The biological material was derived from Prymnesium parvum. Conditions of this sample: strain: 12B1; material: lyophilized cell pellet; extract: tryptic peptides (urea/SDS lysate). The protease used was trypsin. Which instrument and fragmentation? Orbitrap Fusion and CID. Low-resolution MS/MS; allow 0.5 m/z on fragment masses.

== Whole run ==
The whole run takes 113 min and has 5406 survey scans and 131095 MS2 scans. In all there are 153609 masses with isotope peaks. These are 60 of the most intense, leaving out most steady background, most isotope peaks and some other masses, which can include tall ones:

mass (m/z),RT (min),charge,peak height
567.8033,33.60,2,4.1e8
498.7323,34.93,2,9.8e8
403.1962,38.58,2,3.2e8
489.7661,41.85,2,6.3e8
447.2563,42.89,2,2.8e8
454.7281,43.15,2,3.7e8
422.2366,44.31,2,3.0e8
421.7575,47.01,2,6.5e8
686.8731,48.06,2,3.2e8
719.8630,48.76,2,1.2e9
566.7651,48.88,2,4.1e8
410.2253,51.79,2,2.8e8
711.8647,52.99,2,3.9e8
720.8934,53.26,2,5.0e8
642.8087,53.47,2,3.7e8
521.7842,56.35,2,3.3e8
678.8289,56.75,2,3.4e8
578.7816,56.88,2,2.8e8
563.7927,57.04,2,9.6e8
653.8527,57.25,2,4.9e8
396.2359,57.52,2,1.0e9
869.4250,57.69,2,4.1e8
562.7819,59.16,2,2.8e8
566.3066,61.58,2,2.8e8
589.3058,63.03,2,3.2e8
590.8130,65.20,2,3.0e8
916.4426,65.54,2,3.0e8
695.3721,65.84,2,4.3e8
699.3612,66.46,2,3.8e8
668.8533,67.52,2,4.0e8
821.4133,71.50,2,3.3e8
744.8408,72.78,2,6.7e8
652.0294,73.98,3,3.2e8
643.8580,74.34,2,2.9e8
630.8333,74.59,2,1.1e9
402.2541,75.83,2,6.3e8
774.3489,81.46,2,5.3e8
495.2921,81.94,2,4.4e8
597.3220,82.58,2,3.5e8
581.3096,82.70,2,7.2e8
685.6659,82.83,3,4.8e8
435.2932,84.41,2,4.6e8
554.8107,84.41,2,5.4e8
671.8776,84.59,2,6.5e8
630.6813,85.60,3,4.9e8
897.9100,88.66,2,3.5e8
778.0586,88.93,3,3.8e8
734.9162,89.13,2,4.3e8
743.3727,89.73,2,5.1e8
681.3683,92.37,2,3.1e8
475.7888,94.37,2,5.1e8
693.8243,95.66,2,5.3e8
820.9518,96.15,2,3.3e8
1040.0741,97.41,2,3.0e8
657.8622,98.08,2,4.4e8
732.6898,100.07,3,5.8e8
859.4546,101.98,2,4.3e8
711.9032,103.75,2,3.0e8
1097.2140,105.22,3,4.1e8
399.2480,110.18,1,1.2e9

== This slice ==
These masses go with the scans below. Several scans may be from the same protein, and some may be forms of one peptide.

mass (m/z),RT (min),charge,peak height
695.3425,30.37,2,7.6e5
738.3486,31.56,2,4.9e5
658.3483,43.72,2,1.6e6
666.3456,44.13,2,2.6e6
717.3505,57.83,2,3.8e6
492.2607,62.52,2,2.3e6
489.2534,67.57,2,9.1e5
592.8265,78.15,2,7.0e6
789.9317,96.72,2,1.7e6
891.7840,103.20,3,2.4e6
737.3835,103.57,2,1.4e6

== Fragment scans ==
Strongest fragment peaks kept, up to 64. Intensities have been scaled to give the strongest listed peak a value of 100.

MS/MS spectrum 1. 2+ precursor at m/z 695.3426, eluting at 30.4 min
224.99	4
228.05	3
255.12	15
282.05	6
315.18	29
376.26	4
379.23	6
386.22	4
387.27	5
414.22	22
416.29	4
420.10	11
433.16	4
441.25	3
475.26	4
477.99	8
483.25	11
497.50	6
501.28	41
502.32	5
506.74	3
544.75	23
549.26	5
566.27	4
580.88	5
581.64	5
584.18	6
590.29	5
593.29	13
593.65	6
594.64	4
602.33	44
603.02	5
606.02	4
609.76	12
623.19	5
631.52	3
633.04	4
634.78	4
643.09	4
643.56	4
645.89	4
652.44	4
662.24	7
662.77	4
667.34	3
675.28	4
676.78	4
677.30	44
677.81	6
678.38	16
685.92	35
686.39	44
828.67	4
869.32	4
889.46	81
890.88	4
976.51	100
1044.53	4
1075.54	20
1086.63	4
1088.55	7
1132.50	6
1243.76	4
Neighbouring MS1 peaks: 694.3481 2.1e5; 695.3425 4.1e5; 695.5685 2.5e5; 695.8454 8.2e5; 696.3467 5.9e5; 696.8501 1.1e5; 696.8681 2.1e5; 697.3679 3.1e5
Fragment matches: 376.26 is y3 +TQK | 889.46 is y8 | 976.51 is y9 +S | 1075.54 is y10 +V | 602.33 is y11(2+) +Q | 315.18 is b3 +SVQ | 414.22 is b4 +V | 501.28 is b5 +S | 593.29 is y11-H2O(2+) | 483.25 is b5-H2O | 386.22 is a4 | 686.39 is precursor-H2O(2+) | 502.32 is b5 13C
Potential peptides:
1) SVQVSPTEDATQK | 0.99

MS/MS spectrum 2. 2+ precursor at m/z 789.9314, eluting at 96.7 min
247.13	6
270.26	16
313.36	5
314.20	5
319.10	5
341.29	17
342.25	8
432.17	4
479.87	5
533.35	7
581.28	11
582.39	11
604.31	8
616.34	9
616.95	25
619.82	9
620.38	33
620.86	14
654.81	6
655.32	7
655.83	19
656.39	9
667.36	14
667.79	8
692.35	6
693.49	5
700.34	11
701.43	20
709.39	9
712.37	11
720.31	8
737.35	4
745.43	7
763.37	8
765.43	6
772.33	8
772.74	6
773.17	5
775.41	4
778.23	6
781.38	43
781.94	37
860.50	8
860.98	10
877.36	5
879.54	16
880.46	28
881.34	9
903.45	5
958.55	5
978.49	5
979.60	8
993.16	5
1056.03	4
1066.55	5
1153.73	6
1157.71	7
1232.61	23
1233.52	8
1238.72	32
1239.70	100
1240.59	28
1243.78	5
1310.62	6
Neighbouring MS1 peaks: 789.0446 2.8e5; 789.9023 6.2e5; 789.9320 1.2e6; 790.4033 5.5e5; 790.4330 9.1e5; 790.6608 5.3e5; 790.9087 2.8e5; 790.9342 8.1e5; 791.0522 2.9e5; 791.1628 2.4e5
Fragment matches: 581.28 is y5 | 709.39 is y6 +Q | 879.54 is y8 +GL | 978.49 is y9 +V | 1238.72 is y11 +PY | 619.82 is y11(2+) | 655.32 is y12(2+) +A | 270.26 is b3 +GVL | 341.29 is b4 +A | 700.34 is b7 +PYV | 692.35 is y6-NH3 | 313.36 is a4 | 781.38 is precursor-H2O(2+)
Potential peptides:
1) GVLAPYVGLQGTFTR | 0.99

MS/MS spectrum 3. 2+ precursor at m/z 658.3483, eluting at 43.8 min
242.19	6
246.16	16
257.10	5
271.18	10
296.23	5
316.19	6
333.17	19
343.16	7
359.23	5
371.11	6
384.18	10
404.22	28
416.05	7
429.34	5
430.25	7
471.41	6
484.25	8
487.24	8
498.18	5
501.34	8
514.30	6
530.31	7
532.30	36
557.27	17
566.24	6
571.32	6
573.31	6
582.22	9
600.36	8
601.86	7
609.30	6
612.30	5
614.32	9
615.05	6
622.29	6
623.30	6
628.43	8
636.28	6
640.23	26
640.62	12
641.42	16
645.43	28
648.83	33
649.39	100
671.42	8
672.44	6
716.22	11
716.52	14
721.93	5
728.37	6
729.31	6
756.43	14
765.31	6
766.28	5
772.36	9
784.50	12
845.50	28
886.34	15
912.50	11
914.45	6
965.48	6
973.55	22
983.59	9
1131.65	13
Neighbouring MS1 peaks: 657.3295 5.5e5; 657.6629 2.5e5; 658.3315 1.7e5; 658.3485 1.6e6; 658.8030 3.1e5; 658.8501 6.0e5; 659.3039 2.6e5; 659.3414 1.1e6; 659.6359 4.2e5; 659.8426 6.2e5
Fragment matches: 246.16 is y2 +AR | 333.17 is y3 +S | 404.22 is y4 +A | 532.30 is y5 +Q | 645.43 is y6 +L | 716.52 is y7 +A | 845.50 is y8 +E | 973.55 is y9 +Q | 1131.65 is y11 +GT | 601.86 is y12(2+) +A | 242.19 is b3 +LAG | 343.16 is b4 +T | 471.41 is b5 +Q | 600.36 is b6 +E | 671.42 is b7 +A | 784.50 is b8 +L | 912.50 is b9 +Q | 983.59 is b10 +A | 316.19 is y3-NH3 | 514.30 is y5-H2O | 628.43 is y6-NH3 | 557.27 is y11-H2O(2+) | 965.48 is b10-H2O | 756.43 is a8 | 649.39 is precursor-H2O(2+)
Potential peptides:
1) LAGTQEALQASAR | 0.50
2) LAGTQEAIQASAR | 0.50

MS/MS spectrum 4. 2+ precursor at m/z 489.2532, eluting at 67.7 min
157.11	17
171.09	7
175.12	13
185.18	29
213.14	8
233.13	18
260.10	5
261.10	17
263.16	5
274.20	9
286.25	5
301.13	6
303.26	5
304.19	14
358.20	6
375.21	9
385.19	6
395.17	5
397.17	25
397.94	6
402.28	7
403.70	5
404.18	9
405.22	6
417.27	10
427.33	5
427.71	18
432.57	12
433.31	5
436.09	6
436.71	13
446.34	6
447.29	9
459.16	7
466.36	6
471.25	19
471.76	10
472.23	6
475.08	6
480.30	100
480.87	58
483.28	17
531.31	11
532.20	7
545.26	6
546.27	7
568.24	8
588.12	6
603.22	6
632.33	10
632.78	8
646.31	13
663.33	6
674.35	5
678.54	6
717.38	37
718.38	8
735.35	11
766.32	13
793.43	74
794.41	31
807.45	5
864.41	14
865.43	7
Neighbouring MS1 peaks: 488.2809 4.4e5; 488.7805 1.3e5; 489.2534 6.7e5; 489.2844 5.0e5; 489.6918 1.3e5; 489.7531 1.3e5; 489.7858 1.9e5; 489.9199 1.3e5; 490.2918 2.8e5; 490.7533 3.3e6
Fragment matches: 175.12 is y1 +R | 417.27 is y3 +LE | 531.31 is y4 +N | 646.31 is y5 +D | 793.43 is y6 +F | 397.17 is y6(2+) | 864.41 is y7 +A | 185.18 is b2 +LA | 447.29 is b4 +FD | 674.35 is b6 +NL | 286.25 is y2-H2O | 157.11 is a2 or y1-H2O | 304.19 is y2 or a3 | 480.30 is precursor-H2O(2+) | 794.41 is y6 13C | 865.43 is y7 13C
Potential peptides:
1) LAFDNLER | 0.99

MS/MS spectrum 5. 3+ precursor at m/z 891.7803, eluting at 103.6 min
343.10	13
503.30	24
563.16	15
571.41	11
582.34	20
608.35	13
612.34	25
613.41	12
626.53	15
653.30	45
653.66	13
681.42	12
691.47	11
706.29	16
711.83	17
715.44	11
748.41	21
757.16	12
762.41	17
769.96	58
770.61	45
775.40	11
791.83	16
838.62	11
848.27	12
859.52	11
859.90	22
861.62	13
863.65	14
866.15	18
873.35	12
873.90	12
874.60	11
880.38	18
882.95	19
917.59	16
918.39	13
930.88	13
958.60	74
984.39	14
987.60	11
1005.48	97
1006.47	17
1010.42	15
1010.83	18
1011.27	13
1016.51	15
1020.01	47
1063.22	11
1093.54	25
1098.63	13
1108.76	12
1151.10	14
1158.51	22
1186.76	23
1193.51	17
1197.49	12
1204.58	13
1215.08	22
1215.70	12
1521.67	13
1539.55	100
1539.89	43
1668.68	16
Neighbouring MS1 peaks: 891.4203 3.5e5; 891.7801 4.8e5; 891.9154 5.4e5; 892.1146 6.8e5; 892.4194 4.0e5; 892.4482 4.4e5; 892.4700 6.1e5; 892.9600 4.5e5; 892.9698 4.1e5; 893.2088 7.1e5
Fragment matches: 1005.48 is y11 | 503.30 is y11(2+) | 1204.58 is y13 +AQ | 582.34 is b7 | 653.30 is b8 +A | 770.61 is b16(2+) | 1668.68 is b17 +Q | 1006.47 is y11 13C
Potential peptides:
1) ALGGLVAAPFLDESQAQPGVDSSGTSAK | 0.60

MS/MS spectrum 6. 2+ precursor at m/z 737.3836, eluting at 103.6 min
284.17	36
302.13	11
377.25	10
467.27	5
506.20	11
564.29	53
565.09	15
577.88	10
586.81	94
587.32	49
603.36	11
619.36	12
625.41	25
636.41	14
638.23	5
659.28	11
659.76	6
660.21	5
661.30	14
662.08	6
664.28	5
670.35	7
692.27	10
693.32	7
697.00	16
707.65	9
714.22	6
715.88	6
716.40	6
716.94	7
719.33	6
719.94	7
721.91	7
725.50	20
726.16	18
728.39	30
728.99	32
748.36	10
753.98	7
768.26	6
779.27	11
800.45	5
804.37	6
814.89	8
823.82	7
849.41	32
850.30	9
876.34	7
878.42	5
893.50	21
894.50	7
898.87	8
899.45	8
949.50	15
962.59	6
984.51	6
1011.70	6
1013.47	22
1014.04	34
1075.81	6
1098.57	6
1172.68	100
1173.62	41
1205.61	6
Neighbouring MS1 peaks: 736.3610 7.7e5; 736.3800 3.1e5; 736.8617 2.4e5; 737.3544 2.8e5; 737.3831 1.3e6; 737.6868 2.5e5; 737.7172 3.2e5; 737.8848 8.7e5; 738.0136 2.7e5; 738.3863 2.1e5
Fragment matches: 377.25 is y3 +TEK | 506.20 is y4 +E | 619.36 is y5 +L | 748.36 is y6 +E | 849.41 is y7 +T | 962.59 is y8 +L | 1172.68 is y10 +PL | 586.81 is y10(2+) | 636.41 is y11(2+) +V | 302.13 is b3 +DSV | 625.41 is b6 +PLL | 577.88 is y10-H2O(2+) | 284.17 is b3-H2O | 728.39 is precursor-H2O(2+) | 850.30 is y7 13C | 1173.62 is y10 13C
Potential peptides:
1) DSVPLLTELETEK | 0.99

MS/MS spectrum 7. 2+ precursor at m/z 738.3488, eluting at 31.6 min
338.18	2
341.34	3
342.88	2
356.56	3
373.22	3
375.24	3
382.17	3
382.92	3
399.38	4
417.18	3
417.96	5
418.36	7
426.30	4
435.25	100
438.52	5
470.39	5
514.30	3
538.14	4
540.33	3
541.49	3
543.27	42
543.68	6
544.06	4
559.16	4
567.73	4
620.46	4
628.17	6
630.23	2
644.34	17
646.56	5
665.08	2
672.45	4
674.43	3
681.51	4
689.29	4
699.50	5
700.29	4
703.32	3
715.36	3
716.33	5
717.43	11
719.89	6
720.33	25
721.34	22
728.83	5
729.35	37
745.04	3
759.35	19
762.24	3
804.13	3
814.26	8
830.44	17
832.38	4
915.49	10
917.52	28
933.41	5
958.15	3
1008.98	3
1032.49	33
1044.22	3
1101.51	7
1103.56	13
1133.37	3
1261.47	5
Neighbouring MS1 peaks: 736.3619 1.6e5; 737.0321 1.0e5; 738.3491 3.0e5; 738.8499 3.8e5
Fragment matches: 375.24 is y3 +AER | 543.27 is y5 +PA | 644.34 is y6 +T | 759.35 is y7 +D | 830.44 is y8 +A | 917.52 is y9 +S | 1032.49 is y10 +D | 1103.56 is y11 +A | 373.22 is b4 | 717.43 is b8 | 832.38 is b9 +D | 933.41 is b10 +T | 1101.51 is b12 +PA | 426.30 is b5-H2O | 915.49 is b10-H2O | 729.35 is precursor-H2O(2+)
Potential peptides:
1) LTSAADSADTPAAER | 0.99

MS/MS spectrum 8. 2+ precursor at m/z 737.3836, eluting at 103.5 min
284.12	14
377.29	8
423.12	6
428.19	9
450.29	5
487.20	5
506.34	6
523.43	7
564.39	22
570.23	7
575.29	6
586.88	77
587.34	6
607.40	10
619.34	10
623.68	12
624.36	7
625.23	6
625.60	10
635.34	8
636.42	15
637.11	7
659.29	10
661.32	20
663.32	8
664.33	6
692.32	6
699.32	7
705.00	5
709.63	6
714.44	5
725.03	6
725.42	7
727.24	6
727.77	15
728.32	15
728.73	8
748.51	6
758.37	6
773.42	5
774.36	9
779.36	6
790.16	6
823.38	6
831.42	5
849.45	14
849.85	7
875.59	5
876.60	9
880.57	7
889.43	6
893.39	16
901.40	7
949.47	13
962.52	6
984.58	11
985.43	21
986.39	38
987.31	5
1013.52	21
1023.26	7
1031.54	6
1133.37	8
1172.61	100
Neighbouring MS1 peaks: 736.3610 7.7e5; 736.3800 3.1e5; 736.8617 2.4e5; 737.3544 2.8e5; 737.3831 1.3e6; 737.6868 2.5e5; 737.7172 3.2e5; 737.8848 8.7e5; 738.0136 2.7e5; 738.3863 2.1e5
The same precursor as scan 6 and at about the same time. Recurring here: that scan's y4, y5, y6, y7, y8, y10, y10(2+) and y11(2+).
Fragment matches: 377.29 is y3 +TEK | 506.34 is y4 +E | 619.34 is y5 +L | 748.51 is y6 +E | 849.45 is y7 +T | 962.52 is y8 +L | 1172.61 is y10 +PL | 586.88 is y10(2+) | 636.42 is y11(2+) +V | 625.60 is b6 | 831.42 is y7-H2O | 284.12 is b3-H2O | 607.40 is b6-H2O | 728.32 is precursor-H2O(2+)
Potential peptides:
1) DSVPLLTELETEK | 0.99

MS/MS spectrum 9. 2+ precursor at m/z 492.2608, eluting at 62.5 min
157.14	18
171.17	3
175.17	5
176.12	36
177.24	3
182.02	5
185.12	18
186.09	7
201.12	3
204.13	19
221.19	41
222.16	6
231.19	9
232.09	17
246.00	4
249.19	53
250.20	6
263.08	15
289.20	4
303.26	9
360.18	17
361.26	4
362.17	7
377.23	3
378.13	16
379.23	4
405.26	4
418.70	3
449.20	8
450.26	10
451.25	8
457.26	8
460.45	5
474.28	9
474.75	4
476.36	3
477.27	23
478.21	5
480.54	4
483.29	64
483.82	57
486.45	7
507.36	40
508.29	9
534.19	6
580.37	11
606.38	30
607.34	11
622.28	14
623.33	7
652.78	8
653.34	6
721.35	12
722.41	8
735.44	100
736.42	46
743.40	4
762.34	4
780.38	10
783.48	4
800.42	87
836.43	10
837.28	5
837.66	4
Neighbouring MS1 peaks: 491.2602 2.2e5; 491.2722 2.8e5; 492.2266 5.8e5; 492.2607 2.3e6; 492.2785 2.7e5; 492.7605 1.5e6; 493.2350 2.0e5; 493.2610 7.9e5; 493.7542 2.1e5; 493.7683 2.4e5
Fragment matches: 204.13 is y2 +GK | 303.26 is y3 +V | 450.26 is y4 +F | 507.36 is y5 +G | 606.38 is y6 +V | 735.44 is y7 +E | 836.43 is y8 +T | 418.70 is y8(2+) | 249.19 is b2 +FT | 378.13 is b3 +E | 477.27 is b4 +V | 534.19 is b5 +G | 780.38 is b7 +FV | 231.19 is b2-H2O | 360.18 is b3-H2O | 762.34 is b7-H2O | 221.19 is a2 | 653.34 is a6 | 483.29 is precursor-H2O(2+) | 361.26 is b3-H2O 13C | 379.23 is b3 13C | 478.21 is b4 13C | 508.29 is y5 13C | 607.34 is y6 13C | 736.42 is y7 13C
Potential peptides:
1) FTEVGFVGK | 0.99

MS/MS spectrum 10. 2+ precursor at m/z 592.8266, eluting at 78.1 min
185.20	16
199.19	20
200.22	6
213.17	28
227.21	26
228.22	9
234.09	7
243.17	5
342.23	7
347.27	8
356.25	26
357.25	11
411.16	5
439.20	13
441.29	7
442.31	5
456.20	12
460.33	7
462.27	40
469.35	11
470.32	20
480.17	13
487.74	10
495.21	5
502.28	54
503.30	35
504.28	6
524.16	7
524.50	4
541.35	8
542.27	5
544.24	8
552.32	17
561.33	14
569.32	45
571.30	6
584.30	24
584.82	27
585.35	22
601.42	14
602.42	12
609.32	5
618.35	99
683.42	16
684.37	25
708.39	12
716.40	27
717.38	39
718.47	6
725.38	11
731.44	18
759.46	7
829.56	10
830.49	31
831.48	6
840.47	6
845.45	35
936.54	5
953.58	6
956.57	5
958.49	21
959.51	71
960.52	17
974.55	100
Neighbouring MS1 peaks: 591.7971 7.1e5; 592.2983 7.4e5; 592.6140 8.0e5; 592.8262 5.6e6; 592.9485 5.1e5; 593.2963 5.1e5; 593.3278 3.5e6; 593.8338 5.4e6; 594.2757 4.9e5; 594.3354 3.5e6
Fragment matches: 502.28 is y4 | 601.42 is y5 +V | 716.40 is y6 +D | 829.56 is y7 +I | 958.49 is y8 +E | 227.21 is b2 +LI | 356.25 is b3 +E | 469.35 is b4 +I | 683.42 is b6 +DV | 199.19 is a2 | 441.29 is a4
Potential peptides:
1) LIEIDVPTER | 0.99

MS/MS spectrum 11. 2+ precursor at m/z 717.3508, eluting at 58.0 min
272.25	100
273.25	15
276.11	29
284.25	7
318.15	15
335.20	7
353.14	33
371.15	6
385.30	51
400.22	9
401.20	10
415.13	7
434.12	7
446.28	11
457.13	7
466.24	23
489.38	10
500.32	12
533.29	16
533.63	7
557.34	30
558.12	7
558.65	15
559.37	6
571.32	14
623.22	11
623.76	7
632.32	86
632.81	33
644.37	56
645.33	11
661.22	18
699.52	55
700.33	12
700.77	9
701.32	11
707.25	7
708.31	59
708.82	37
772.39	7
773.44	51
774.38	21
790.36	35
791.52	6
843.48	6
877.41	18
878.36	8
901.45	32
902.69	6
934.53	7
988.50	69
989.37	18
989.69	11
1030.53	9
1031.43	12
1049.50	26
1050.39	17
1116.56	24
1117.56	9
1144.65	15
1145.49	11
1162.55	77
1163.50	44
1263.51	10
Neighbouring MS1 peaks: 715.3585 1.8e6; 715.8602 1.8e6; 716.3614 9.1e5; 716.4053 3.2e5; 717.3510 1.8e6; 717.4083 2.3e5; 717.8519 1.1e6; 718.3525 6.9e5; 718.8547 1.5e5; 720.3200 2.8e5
Fragment matches: 272.25 is y2 +PR | 385.30 is y3 +L | 500.32 is y4 +D | 557.34 is y5 +G | 644.37 is y6 +S | 773.44 is y7 +E | 901.45 is y8 +Q | 988.50 is y9 +S | 1116.56 is y10 +Q | 1263.51 is y11 +F | 632.32 is y11(2+) | 318.15 is b3 +AVF | 446.28 is b4 +Q | 533.29 is b5 +S | 661.22 is b6 +Q | 790.36 is b7 +E | 877.41 is b8 +S | 934.53 is b9 +G | 1049.50 is b10 +D | 1162.55 is b11 +L | 772.39 is b7-H2O | 1031.43 is b10-H2O | 1144.65 is b11-H2O | 708.31 is precursor-H2O(2+) | 645.33 is y6 13C | 774.38 is y7 13C | 791.52 is b7 13C | 878.36 is b8 13C | 989.37 is y9 13C | 1050.39 is b10 13C | 1117.56 is y10 13C | 1145.49 is b11-H2O 13C | 1163.50 is b11 13C
Potential peptides:
1) AVFQSQESGDLPR | 0.99

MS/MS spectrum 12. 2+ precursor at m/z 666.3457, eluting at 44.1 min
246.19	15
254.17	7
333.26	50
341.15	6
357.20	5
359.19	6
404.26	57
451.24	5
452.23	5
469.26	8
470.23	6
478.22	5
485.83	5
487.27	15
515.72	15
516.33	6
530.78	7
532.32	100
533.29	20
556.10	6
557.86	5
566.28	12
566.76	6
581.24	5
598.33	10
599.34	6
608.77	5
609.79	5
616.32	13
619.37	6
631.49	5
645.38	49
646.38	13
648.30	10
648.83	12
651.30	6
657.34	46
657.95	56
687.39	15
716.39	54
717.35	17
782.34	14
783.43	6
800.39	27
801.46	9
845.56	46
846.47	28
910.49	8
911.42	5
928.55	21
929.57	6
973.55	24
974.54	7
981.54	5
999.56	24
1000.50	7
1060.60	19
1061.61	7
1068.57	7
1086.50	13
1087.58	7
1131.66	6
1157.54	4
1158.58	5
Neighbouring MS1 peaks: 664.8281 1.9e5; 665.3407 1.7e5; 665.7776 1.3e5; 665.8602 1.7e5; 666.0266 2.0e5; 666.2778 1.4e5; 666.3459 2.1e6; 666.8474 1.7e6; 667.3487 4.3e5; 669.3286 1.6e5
Fragment matches: 246.19 is y2 +AR | 333.26 is y3 +S | 404.26 is y4 +A | 532.32 is y5 +Q | 645.38 is y6 +I | 716.39 is y7 +A | 845.56 is y8 +E | 973.55 is y9 +Q | 1060.60 is y10 +S | 530.78 is y10(2+) | 1131.66 is y11 +A | 566.28 is y11(2+) | 609.79 is y12(2+) +S | 359.19 is b4 | 487.27 is b5 +Q | 616.32 is b6 +E | 687.39 is b7 +A | 800.39 is b8 +I | 928.55 is b9 +Q | 999.56 is b10 +A | 1086.50 is b11 +S | 1157.54 is b12 +A | 254.17 is b3-H2O | 341.15 is b4-H2O | 469.26 is b5-H2O | 598.33 is b6-H2O | 910.49 is b9-H2O | 981.54 is b10-H2O | 1068.57 is b11-H2O | 657.34 is precursor-H2O(2+) | 533.29 is y5 13C | 646.38 is y6 13C | 717.35 is y7 13C | 801.46 is b8 13C | 846.47 is y8 13C | 929.57 is b9 13C | 974.54 is y9 13C | 1000.50 is b10 13C | 1061.61 is y10 13C | 1087.58 is b11 13C
Potential peptides:
1) LSASQEAIQASAR | 0.99

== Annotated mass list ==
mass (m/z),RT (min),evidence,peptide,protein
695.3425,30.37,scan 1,SVQVSPTEDATQK,H(+)-exporting diphosphatase (A0AB34J093)
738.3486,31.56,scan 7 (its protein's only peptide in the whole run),LTSAADSADTPAAER,SAP domain-containing protein (A0AB34K7J8) (rests on one peptide)
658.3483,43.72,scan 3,LAGTQEALQASAR (I or L uncertain),H(+)-exporting diphosphatase (A0AB34J093)
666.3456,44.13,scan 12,LSASQEAIQASAR,H(+)-exporting diphosphatase (A0AB34J093)
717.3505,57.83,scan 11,AVFQSQESGDLPR,Costars domain-containing protein (A0AB34K5W5)
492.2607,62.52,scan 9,FTEVGFVGK,Uncharacterized protein (A0AB34JXK4)
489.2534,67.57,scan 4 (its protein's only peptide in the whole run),LAFDNLER,non-specific serine/threonine protein kinase (A0AB34IYJ5) (rests on one peptide)
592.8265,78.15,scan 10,LIEIDVPTER,Uncharacterized protein (A0AB34JXK4)
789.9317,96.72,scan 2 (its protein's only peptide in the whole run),GVLAPYVGLQGTFTR,Uncharacterized protein (A0AB34K288) (rests on one peptide)
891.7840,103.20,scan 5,ALGGLVAAPFLDESQAQPGVDSSGTSAK (uncertain),"H(+)-exporting diphosphatase (A0AB34J093), if the peptide is right"
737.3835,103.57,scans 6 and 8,DSVPLLTELETEK,Uncharacterized protein (A0AB34JXK4)

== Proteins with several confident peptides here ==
- Scans 1, 3 and 12: 3 peptides of H(+)-exporting diphosphatase (AB1Y20_004813, A0AB34J093). These scans cover residues 218-230, 243-255 and 554-566 of its 1432 residues. Scan 5 may belong here too.
- Scans 6, 8, 9 and 10: 3 peptides of Uncharacterized protein (AB1Y20_015113, A0AB34JXK4). These scans cover residues 139-147, 214-223 and 264-276 of its 476 residues.